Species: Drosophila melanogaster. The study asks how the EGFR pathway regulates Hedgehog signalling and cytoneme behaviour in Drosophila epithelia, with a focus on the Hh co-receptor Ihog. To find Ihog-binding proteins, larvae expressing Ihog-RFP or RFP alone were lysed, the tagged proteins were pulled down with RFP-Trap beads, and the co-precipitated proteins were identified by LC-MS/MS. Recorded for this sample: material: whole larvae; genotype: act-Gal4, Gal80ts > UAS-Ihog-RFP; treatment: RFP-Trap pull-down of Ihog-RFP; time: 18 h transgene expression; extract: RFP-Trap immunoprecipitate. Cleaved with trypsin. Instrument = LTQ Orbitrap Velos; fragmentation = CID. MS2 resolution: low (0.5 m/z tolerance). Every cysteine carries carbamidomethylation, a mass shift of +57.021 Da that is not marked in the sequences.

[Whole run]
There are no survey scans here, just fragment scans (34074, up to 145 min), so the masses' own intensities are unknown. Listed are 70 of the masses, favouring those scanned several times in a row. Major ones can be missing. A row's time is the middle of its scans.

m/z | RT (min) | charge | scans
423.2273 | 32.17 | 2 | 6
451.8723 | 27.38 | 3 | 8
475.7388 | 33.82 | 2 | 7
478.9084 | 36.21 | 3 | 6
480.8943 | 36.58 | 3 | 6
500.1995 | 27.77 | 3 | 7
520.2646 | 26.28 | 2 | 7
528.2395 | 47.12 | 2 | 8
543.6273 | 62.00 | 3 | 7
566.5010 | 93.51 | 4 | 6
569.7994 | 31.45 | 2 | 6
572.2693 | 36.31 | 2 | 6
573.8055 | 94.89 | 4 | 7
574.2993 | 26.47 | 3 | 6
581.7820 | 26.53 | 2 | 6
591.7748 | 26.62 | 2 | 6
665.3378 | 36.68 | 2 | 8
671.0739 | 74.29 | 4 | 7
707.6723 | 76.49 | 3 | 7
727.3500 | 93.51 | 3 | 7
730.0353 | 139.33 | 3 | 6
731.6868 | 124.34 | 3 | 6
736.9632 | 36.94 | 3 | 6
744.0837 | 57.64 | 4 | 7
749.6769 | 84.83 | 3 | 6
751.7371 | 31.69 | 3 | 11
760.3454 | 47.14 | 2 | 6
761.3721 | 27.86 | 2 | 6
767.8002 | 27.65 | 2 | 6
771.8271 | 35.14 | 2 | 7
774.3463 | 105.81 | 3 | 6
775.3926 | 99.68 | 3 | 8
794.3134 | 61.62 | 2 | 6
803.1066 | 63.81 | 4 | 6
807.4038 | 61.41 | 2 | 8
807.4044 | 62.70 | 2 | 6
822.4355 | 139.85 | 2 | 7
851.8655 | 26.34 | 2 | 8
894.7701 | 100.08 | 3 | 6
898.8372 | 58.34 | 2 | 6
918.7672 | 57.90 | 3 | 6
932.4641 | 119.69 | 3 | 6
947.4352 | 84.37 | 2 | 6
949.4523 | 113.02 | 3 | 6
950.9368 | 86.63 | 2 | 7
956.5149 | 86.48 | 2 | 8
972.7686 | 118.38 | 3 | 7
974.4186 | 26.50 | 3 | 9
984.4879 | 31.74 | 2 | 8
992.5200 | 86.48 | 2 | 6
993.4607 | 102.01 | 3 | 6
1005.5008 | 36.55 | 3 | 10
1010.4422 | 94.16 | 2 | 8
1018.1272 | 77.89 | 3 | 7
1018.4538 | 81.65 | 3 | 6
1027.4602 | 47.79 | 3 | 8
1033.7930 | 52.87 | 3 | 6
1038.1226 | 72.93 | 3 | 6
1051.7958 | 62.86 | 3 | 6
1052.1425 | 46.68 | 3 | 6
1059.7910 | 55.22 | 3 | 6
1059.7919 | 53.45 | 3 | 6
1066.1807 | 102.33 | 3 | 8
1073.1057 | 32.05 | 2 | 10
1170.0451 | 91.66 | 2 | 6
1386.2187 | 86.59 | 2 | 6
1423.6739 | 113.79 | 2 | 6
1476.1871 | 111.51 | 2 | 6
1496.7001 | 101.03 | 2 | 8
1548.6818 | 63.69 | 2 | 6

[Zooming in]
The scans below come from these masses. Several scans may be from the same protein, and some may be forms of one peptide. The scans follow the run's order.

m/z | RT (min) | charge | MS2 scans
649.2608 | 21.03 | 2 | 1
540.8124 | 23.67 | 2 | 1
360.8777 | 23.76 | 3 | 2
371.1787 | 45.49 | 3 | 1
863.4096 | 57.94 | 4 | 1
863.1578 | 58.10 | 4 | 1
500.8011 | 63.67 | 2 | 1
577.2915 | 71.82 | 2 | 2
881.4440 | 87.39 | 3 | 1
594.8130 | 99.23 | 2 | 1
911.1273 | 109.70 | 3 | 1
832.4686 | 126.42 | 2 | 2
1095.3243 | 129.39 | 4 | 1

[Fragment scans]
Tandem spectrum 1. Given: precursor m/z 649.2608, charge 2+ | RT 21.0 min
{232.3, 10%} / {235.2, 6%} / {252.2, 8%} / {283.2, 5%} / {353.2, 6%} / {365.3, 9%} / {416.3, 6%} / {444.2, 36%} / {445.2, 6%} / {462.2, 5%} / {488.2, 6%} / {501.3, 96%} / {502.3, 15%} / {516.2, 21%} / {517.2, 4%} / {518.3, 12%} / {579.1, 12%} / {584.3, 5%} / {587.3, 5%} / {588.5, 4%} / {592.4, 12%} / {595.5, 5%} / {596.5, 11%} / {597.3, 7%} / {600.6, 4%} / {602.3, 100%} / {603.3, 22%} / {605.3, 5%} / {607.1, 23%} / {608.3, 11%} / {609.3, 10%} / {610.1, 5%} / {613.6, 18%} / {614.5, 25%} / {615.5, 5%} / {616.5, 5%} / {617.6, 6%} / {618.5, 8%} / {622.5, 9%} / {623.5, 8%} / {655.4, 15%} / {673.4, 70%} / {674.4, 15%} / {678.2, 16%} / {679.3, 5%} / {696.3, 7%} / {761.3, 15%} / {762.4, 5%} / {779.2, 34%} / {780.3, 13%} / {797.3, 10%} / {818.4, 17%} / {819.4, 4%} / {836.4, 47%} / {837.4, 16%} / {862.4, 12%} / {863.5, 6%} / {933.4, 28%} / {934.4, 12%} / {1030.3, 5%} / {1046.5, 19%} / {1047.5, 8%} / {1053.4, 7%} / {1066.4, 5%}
Plausible peptides:
1. EDGCYATGPDGR (firm, 99%)
From: Protein deacetylase HDAC6 (HDAC6, M9PJN5)
Assigned peaks: y2 at 232.3, y4 at 444.2, y5 at 501.3, y6 at 602.3, y7 at 673.4, y8 at 836.4, y10 at 1053.4, b4 at 462.2, b6 at 696.3, b7 at 797.3, b10 at 1066.4, y6-18 at 584.3, y7-18 at 655.4, y8-18 at 818.4, y10-18^2 at 518.3, b5-18 at 607.1, b6-18 at 678.2, b7-18 at 779.2, b9-18 at 933.4, y4 isotope at 445.2, y5 isotope at 502.3, y6 isotope at 603.3, b5-18 isotope at 608.3, y7 isotope at 674.4, b6-18 isotope at 679.3, b7-18 isotope at 780.3, y8 isotope at 837.4, b9-18 isotope at 934.4

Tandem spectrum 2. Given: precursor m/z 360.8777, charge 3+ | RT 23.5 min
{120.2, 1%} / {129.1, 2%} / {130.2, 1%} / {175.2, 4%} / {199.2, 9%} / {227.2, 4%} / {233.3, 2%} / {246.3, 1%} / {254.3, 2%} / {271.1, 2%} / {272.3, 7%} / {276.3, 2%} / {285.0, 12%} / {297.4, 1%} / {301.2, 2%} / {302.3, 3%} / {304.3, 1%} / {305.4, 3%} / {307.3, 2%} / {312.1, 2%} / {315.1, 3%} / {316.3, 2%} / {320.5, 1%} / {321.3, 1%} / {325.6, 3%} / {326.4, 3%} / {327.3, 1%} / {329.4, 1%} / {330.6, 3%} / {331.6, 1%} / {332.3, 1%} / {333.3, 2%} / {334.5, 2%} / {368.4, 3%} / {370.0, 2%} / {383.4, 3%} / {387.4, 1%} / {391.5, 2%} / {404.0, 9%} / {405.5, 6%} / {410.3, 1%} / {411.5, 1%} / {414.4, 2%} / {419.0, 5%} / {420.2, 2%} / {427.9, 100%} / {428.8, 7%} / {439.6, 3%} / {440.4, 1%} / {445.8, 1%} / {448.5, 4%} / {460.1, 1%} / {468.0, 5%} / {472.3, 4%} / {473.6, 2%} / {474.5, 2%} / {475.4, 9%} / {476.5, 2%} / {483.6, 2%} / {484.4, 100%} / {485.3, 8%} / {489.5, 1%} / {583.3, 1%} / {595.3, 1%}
Plausible peptides:
1. LLRPEEAPR (firm, 99%)
From: Protein deacetylase HDAC6 (HDAC6, M9PJN5)
Assigned peaks: y1 at 175.2, y2 at 272.3, y4 at 472.3, y7^2 at 427.9, y8^2 at 484.4, b2 at 227.2, b3 at 383.4, b5^2 at 305.4, b7^2 at 405.5, y8-18^2 at 475.4, a2 at 199.2

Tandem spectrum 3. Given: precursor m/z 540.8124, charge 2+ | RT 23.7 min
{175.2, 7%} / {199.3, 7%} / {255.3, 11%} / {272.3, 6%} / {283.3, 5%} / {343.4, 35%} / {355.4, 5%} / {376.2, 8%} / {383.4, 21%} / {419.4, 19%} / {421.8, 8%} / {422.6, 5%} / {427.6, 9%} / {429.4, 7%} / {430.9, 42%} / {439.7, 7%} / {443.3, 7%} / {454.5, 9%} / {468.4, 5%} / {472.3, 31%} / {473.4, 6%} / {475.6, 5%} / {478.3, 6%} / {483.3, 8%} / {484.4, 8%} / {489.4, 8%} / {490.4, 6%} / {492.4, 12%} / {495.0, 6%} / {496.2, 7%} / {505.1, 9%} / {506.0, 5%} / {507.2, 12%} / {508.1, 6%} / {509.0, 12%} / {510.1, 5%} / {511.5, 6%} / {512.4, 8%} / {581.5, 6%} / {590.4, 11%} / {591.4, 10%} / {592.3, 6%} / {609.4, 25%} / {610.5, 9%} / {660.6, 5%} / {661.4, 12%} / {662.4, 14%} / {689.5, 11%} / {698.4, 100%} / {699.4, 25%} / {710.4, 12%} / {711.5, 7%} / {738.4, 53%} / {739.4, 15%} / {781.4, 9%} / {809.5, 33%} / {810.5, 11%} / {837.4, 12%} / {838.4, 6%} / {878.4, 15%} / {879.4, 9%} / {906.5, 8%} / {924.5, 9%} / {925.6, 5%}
Same neutral mass as scan 2, at another charge and at about the same time. Recurring here: scan 2's b3, y1, y2, y4 and y8^2.
Plausible peptides:
1. LLRPEEAPR (firm, 99%)
From: Protein deacetylase HDAC6 (HDAC6, M9PJN5)
Assigned peaks: y1 at 175.2, y2 at 272.3, y3 at 343.4, y4 at 472.3, y6 at 698.4, y8^2 at 484.4, b3 at 383.4, b5 at 609.4, b6 at 738.4, b7 at 809.5, b8 at 906.5, y2-17 at 255.3, y7-17 at 837.4, a2 at 199.3, a3 at 355.4, a5 at 581.5, a6 at 710.4, y4 isotope at 473.4, b5 isotope at 610.5, y6 isotope at 699.4, b6 isotope at 739.4, b7 isotope at 810.5, y7-17 isotope at 838.4

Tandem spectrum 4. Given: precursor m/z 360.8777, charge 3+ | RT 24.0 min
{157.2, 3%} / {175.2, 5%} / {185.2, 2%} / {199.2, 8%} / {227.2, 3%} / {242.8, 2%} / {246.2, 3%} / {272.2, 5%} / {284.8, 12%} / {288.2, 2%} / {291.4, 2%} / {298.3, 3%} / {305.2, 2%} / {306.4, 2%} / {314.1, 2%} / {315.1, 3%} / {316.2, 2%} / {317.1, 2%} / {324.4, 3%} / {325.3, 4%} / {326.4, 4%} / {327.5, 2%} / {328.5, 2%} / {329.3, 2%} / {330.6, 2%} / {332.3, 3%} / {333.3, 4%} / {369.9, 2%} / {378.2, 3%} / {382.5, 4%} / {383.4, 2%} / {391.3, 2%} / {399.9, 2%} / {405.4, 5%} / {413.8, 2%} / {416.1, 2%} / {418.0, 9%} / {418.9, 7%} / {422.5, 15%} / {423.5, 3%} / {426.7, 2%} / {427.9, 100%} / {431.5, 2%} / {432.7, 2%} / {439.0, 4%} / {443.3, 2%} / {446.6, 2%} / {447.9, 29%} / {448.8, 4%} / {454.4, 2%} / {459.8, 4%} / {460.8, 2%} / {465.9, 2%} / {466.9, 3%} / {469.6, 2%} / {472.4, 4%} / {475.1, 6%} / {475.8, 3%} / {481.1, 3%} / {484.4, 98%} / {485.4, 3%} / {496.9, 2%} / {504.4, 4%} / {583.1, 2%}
Same precursor as scan 2. The peaks in common include scan 2's b2, y1, y2, y4, y7^2 and y8^2.
Plausible peptides:
1. LLRPEEAPR (firm, 99%)
From: Protein deacetylase HDAC6 (HDAC6, M9PJN5)
Assigned peaks: y1 at 175.2, y2 at 272.2, y4 at 472.4, y7^2 at 427.9, y8^2 at 484.4, b2 at 227.2, a2 at 199.2

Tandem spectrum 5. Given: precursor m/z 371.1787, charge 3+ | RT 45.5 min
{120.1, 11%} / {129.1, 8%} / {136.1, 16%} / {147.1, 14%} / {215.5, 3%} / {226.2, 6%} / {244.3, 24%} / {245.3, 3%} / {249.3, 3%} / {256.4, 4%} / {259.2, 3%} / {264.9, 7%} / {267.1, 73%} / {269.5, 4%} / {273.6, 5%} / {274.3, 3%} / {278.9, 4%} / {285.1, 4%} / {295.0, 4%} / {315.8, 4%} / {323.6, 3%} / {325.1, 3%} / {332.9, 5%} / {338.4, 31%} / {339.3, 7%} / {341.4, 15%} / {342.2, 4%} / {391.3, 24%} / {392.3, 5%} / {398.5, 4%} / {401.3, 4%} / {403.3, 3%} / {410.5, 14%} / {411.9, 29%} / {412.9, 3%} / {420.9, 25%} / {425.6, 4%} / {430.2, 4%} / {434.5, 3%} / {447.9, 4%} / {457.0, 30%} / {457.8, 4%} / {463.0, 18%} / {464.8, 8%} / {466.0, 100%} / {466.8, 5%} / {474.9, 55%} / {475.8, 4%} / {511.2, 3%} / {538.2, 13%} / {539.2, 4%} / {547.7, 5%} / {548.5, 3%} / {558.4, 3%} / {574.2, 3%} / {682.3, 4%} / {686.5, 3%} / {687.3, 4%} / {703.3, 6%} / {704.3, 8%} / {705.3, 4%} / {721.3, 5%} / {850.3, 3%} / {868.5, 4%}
Plausible peptides:
1. YEHGSFFPK (firm, 99%)
From: Protein deacetylase HDAC6 (HDAC6, M9PJN5)
Assigned peaks: y1 at 147.1, y3 at 391.3, y4 at 538.2, y6 at 682.3, y7^2 at 410.5, y8^2 at 474.9, b3 at 430.2, b5 at 574.2, b6 at 721.3, b7 at 868.5, y1-18 at 129.1, y8-18^2 at 466.0, y2 or b4^2 at 244.3, F immonium at 120.1, Y immonium at 136.1, y3 isotope at 392.3, y4 isotope at 539.2

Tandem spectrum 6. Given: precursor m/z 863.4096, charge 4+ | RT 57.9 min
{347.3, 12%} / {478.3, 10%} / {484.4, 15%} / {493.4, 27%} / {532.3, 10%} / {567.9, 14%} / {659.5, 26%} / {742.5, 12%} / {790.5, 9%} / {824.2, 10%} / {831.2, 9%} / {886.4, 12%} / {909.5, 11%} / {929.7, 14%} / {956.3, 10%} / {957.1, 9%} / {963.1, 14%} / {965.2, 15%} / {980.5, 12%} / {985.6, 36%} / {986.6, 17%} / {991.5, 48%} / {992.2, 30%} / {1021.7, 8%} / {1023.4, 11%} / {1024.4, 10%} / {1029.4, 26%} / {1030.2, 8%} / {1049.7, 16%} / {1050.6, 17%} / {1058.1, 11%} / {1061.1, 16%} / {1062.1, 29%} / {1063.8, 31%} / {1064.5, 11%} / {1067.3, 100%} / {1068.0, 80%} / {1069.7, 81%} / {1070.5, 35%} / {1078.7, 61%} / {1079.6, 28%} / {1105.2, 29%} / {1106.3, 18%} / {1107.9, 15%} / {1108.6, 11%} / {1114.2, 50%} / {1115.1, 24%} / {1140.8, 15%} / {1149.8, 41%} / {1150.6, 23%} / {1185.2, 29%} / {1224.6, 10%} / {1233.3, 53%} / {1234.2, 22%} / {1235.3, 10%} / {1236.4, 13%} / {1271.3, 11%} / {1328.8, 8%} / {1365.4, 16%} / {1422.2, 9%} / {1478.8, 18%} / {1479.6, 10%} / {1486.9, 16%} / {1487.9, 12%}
Plausible peptides:
1. HLNISNDDATAAAGGLAGDRPDCGDERPSGSKPK selected as M+1 (firm, 98%)
From: Protein deacetylase HDAC6 (HDAC6, M9PJN5)
Assigned peaks: y9 at 985.6, y9^2 at 493.4, y12^2 at 659.5, y17^2 at 929.7, y18^2 at 965.2, y19^2 at 1021.7, y21^2 at 1078.7, y22^2 at 1114.2, y23^2 at 1149.8, y24^2 at 1185.2, y24^3 at 790.5, y25^3 at 824.2, y26^2 at 1271.3, y27^2 at 1328.8, y27^3 at 886.4, y30^2 at 1486.9, y30^3 at 991.5, y31^3 at 1029.4, b4 at 478.3, b8 at 909.5, b9 at 980.5, b25^2 at 1233.3, b10-17 at 1064.5, b22-18^2 at 1058.1, b22^2 or y32^3 at 1067.3, b32^3 or y21-18^2 at 1069.7, y22-18^2 or y33^3 at 1105.2, y9 isotope at 986.6

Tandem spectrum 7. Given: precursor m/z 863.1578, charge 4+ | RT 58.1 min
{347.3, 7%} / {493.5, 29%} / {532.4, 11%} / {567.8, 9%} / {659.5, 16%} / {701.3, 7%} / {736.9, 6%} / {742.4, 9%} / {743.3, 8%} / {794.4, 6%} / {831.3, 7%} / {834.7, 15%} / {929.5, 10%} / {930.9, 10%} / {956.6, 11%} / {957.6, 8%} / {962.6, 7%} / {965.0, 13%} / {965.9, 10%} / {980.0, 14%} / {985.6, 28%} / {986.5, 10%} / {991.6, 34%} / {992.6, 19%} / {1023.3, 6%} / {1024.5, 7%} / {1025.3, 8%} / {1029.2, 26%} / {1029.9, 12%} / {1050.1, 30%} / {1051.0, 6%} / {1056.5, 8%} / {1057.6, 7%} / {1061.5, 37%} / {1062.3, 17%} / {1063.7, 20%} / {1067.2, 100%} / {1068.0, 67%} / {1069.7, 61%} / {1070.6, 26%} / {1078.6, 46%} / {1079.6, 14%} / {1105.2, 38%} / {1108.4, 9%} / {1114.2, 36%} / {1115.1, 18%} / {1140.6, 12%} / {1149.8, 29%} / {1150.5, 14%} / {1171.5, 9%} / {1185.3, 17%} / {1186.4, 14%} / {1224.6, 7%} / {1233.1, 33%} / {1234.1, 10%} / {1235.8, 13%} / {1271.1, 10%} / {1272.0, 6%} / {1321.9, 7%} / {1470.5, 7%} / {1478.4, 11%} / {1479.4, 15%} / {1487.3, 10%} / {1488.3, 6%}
Plausible peptides:
1. HLNISNDDATAAAGGLAGDRPDCGDERPSGSKPK (firm, 99%)
From: Protein deacetylase HDAC6 (HDAC6, M9PJN5)
Assigned peaks: y9 at 985.6, y9^2 at 493.5, y12^2 at 659.5, y17^2 at 929.5, y18^2 at 965.0, y20^2 at 1050.1, y21^2 at 1078.6, y22^2 at 1114.2, y23^2 at 1149.8, y24^2 at 1185.3, y25^2 at 1235.8, y26^2 at 1271.1, y30^3 at 991.6, y31^3 at 1029.2, b7 at 794.4, b22^2 at 1067.2, b25^2 at 1233.1, b3-18 at 347.3, b32^3 or y21-18^2 at 1069.7, y33^3 or y22-18^2 at 1105.2, y11-17 or y23-18^2 at 1140.6, y9 isotope at 986.5

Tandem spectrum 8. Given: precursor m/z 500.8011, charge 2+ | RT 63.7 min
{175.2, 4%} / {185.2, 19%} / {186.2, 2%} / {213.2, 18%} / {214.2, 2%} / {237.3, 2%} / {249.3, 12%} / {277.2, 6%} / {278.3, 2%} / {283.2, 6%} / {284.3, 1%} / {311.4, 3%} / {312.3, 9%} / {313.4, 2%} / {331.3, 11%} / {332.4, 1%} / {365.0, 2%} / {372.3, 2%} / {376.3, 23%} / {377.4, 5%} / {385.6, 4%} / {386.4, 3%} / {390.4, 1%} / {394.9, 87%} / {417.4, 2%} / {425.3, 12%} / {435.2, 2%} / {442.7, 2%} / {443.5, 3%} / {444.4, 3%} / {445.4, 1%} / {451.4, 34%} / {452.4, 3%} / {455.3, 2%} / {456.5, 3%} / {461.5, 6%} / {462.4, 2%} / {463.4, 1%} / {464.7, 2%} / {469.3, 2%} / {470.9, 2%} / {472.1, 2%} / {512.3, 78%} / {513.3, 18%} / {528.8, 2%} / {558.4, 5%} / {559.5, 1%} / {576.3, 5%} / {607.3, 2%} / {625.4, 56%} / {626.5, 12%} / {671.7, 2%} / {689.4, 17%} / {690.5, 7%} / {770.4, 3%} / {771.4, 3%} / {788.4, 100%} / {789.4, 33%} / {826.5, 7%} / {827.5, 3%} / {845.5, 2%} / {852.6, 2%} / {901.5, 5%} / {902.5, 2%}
Plausible peptides:
1. VLYISLHR (firm, 99%)
From: Protein deacetylase HDAC6 (HDAC6, M9PJN5)
Assigned peaks: y1 at 175.2, y2 at 312.3, y3 at 425.3, y4 at 512.3, y5 at 625.4, y6 at 788.4, y6^2 at 394.9, y7 at 901.5, y7^2 at 451.4, b2 at 213.2, b3 at 376.3, b5 at 576.3, b6 at 689.4, b7 at 826.5, y6-18 at 770.4, y6-17 at 771.4, b5-18 at 558.4, a2 at 185.2, b3 isotope at 377.4, y4 isotope at 513.3, b5-18 isotope at 559.5, y5 isotope at 626.5, b6 isotope at 690.5, y6 isotope at 789.4, b7 isotope at 827.5, y7 isotope at 902.5

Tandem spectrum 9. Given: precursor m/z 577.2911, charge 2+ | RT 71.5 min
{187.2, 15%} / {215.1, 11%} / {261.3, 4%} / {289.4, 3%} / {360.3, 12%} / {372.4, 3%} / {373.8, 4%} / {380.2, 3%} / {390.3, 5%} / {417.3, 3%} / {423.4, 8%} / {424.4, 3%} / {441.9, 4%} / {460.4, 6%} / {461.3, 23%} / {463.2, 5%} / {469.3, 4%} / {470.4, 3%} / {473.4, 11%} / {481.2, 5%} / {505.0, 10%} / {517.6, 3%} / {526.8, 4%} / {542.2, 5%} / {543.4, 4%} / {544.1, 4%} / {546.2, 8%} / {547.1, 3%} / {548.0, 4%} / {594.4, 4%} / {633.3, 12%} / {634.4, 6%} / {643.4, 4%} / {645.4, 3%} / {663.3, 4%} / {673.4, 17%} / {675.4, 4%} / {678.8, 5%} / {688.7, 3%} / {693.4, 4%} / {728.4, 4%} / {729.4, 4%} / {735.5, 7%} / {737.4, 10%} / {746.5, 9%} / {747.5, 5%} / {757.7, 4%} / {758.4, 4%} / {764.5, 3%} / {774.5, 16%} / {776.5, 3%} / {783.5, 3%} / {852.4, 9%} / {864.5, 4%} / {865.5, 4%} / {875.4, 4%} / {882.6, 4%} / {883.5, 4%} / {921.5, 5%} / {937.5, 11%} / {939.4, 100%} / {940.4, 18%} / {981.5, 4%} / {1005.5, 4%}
Plausible peptides:
1. TLSDYLAENK (firm, 99%)
From: Protein deacetylase HDAC6 (HDAC6, M9PJN5)
Assigned peaks: y2 at 261.3, y3 at 390.3, y4 at 461.3, y6 at 737.4, y7 at 852.4, y8 at 939.4, y9^2 at 526.8, b2 at 215.1, b4 at 417.3, b6 at 693.4, b7 at 764.5, y6-18^2 at 360.3, y8-18 at 921.5, b6-18 at 675.4, b7-18 at 746.5, b8-18 at 875.4, a2 at 187.2, b7-18 isotope at 747.5, y8 isotope at 940.4

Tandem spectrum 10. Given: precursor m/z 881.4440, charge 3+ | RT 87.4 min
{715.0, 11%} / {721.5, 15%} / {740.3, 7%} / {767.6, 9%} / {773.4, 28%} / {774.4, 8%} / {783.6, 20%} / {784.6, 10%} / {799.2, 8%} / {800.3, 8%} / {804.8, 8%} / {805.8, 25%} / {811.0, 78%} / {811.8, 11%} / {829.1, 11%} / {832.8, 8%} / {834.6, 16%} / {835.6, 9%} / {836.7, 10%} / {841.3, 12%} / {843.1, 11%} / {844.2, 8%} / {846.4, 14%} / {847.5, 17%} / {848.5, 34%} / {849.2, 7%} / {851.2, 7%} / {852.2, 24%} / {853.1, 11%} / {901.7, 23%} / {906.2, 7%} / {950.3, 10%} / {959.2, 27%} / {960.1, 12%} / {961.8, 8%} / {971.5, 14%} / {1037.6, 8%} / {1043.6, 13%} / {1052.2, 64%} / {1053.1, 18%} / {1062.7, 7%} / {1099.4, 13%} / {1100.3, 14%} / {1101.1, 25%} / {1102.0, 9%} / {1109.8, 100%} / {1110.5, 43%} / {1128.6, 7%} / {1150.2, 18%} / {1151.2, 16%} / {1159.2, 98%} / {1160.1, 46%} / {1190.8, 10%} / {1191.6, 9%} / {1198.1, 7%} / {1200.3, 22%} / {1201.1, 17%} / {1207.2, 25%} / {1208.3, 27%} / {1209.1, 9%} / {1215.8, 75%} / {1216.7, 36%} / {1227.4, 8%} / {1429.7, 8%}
Plausible peptides:
1. VLIVDWDVHHGNGTQHIFESNPK (firm, 99%)
From: Protein deacetylase HDAC6 (HDAC6, M9PJN5)
Assigned peaks: y6 at 721.5, y7 at 834.6, y8 at 971.5, y13^2 at 715.0, y14^2 at 783.6, y15^2 at 852.2, y16^2 at 901.7, y17^2 at 959.2, y18^2 at 1052.2, y19^2 at 1109.8, y19^3 at 740.3, y20^2 at 1159.2, y21^2 at 1215.8, y21^3 at 811.0, y22^3 at 848.5, b7 at 841.3, b15^2 at 836.7, b17^2 at 961.8, b21^2 at 1200.3, y9 or b19^2 at 1099.4, y7 isotope at 835.6

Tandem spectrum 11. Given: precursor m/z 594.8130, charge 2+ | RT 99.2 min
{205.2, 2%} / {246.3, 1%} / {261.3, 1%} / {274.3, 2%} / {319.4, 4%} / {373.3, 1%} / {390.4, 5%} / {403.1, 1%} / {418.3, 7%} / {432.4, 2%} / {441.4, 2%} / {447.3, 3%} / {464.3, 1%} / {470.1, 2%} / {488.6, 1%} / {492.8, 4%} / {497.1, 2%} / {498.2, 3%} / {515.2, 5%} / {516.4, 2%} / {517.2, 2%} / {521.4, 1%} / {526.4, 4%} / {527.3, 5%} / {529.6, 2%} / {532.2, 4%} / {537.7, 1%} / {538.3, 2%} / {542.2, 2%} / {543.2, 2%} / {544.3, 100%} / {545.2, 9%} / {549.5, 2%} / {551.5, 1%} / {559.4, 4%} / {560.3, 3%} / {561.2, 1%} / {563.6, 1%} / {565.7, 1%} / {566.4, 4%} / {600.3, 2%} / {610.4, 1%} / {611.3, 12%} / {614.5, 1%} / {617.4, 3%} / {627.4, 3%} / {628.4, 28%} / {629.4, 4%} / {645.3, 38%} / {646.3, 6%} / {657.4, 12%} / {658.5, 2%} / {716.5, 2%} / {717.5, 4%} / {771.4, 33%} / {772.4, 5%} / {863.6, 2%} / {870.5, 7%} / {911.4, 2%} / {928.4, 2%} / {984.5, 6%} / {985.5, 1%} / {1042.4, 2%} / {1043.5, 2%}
Plausible peptides:
1. GFNVNIPWNK (firm, 99%)
From: Protein deacetylase HDAC6 (HDAC6, M9PJN5)
Assigned peaks: y3 at 447.3, y4 at 544.3, y5 at 657.4, y6 at 771.4, y7 at 870.5, y8 at 984.5, y8^2 at 492.8, y9^2 at 566.4, b4 at 418.3, b5 at 532.2, b6 at 645.3, b8 at 928.4, b9 at 1042.4, y4-18 at 526.4, y4-17 at 527.3, b5-17 at 515.2, b6-18 at 627.4, b6-17 at 628.4, a6 at 617.4, b5-17 isotope at 516.4, y4 isotope at 545.2, b6-17 isotope at 629.4, b6 isotope at 646.3, y5 isotope at 658.5, y6 isotope at 772.4, y8 isotope at 985.5, b9 isotope at 1043.5

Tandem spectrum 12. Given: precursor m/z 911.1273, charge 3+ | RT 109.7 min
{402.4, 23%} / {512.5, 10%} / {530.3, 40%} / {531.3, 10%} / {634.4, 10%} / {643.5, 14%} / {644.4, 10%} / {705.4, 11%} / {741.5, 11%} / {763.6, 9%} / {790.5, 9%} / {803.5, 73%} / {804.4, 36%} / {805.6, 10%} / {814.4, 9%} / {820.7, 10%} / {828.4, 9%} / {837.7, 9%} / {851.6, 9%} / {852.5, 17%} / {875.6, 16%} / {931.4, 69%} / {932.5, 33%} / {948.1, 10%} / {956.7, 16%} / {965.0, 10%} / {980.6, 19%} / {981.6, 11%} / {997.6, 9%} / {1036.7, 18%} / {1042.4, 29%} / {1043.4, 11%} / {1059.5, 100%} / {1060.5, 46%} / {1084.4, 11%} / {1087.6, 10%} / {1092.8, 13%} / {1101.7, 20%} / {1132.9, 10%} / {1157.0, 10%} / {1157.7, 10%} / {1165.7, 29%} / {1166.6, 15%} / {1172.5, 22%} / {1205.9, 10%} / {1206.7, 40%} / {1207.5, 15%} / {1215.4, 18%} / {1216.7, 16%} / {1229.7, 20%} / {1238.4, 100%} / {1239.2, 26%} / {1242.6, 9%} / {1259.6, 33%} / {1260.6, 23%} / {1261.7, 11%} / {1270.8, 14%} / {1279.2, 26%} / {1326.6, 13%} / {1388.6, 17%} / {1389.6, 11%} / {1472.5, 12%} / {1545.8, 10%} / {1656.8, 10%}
Plausible peptides:
1. QKPPTVAFQSCVESLQQCLQVQR (firm, 99%)
From: Protein deacetylase HDAC6 (HDAC6, M9PJN5)
Assigned peaks: y4 at 530.3, y5 at 643.5, y6 at 803.5, y7 at 931.4, y8 at 1059.5, y9 at 1172.5, y10 at 1259.6, y11 at 1388.6, y21^2 at 1238.4, b9 at 997.6, b10 at 1084.4, b17^2 at 965.0, b19^2 at 1101.7, b20^2 at 1165.7, b21^2 at 1215.4, b22^2 at 1279.2, y10-17 at 1242.6, b6-17 at 634.4, b7-17 at 705.4, b8-17 at 852.5, b12-17 at 1326.6, y4 isotope at 531.3, y6 isotope at 804.4, y7 isotope at 932.5, y8 isotope at 1060.5, y10 isotope at 1260.6, y11 isotope at 1389.6

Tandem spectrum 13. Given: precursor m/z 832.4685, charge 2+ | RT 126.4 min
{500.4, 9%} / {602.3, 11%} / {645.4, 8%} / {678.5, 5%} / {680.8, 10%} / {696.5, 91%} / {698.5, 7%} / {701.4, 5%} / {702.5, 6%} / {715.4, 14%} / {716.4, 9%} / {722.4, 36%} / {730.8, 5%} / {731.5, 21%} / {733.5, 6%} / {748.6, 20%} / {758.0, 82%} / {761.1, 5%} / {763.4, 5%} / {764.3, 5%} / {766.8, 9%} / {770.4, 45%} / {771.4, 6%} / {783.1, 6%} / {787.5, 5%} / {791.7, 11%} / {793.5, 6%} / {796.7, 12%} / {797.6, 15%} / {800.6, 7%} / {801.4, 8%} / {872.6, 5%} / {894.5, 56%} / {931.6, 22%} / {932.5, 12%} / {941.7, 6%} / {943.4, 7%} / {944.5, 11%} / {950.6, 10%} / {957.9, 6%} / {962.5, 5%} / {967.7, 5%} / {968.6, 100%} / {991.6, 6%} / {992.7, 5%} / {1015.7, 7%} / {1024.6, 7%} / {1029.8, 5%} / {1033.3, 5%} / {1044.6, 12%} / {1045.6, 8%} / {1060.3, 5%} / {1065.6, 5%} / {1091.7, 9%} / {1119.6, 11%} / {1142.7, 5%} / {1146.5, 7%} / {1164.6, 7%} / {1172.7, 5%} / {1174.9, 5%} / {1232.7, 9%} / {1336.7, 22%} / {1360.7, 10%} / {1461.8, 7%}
Plausible peptides:
1. TLLGDPVPTPQLGATAL (firm, 99%)
From: Protein deacetylase HDAC6 (HDAC6, M9PJN5)
Assigned peaks: y8 at 770.4, y10 at 968.6, y12 at 1164.6, y14 at 1336.7, b5 at 500.4, b7 at 696.5, b8 at 793.5, b9 at 894.5, b10 at 991.6, b11 at 1119.6, b12 at 1232.7, b14 at 1360.7, b15 at 1461.8, y10-18 at 950.6, b7-18 at 678.5, a11 at 1091.7, y8 isotope at 771.4

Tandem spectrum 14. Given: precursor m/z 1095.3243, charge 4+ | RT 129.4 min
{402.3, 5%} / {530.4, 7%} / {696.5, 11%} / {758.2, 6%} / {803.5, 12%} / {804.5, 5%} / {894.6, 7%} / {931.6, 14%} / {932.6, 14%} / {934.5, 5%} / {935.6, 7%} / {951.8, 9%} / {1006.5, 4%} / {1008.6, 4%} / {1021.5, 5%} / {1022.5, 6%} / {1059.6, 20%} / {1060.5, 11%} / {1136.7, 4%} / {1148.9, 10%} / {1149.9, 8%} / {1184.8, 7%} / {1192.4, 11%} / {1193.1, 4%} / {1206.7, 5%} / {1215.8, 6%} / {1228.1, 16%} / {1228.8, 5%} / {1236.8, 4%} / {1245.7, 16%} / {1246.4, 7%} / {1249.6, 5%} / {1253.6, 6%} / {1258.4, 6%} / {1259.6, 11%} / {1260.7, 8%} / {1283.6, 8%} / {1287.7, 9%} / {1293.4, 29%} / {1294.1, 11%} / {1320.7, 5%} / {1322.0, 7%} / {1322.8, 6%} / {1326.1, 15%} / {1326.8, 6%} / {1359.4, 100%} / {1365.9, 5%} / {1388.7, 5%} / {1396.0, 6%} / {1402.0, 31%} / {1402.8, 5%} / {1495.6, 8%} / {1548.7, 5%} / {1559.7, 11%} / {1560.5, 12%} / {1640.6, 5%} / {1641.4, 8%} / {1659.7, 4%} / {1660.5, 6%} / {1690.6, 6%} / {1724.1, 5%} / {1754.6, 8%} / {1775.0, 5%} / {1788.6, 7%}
Plausible peptides:
1. TLLGDPVPTPQ[+0.9840]LGATALQKPPTVAFQSCVESLQQCLQVQR selected as M+1 (tentative, 45%)
2. TLLGDPVPTPQLGATALQ[+0.9840]KPPTVAFQSCVESLQQCLQVQR selected as M+1 (speculative, 30%)
3. TLLGDPVPTPQLGATALQKPPTVAFQSCVESLQQCLQVQR selected as M+2 (speculative, 5%)
4. anything else (speculative, 20%)
A deamidated peptide is hard to tell from a heavier isotope of the unmodified one.
From: Protein deacetylase HDAC6 (HDAC6, M9PJN5)
Assigned peaks for the first candidate: y3 at 402.3, y4 at 530.4, y6 at 803.5, y7 at 931.6, y8 at 1059.6, y10 at 1259.6, y11 at 1388.7, y33^3 at 1228.1, b7 at 696.5, b9 at 894.6, b18 at 1775.0, b23^2 at 1148.9, b24^2 at 1184.8, b25^2 at 1258.4, b27^2 at 1365.9, b29^2 at 1495.6, b30^2 at 1559.7, b33^2 at 1724.1, b38^3 at 1359.4, b39^3 at 1402.0, b12-18 at 1215.8, y35-18^3 or y35-17^3 at 1287.7, y22-18^2 or y35^3 at 1293.4, y6 isotope at 804.5, y8 isotope at 1060.5, y10 isotope at 1260.7

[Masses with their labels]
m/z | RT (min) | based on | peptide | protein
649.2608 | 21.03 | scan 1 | EDGCYATGPDGR | HDAC6
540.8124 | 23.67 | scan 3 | LLRPEEAPR | HDAC6
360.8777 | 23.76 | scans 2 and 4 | LLRPEEAPR | HDAC6
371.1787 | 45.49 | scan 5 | YEHGSFFPK | HDAC6
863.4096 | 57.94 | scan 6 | HLNISNDDATAAAGGLAGDRPDCGDERPSGSKPK selected as M+1 | HDAC6
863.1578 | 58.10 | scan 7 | HLNISNDDATAAAGGLAGDRPDCGDERPSGSKPK | HDAC6
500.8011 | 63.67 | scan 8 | VLYISLHR | HDAC6
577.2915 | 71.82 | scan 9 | TLSDYLAENK | HDAC6
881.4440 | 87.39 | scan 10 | VLIVDWDVHHGNGTQHIFESNPK | HDAC6
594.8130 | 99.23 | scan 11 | GFNVNIPWNK | HDAC6
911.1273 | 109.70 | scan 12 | QKPPTVAFQSCVESLQQCLQVQR | HDAC6
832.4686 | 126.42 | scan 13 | TLLGDPVPTPQLGATAL | HDAC6
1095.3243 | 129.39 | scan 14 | TLLGDPVPTPQ[+0.9840]LGATALQKPPTVAFQSCVESLQQCLQVQR selected as M+1 (uncertain) | HDAC6

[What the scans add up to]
- Scans 1, 2, 3, 4, 5, 6, 7, 8, 9, 10, 11, 12, 13 and 14: 11 peptides of Protein deacetylase HDAC6 (HDAC6, M9PJN5). These scans cover residues 695-734, 750-759, 849-888, 922-955, 960-969, 991-999 and 1095-1106 of its 1179 residues.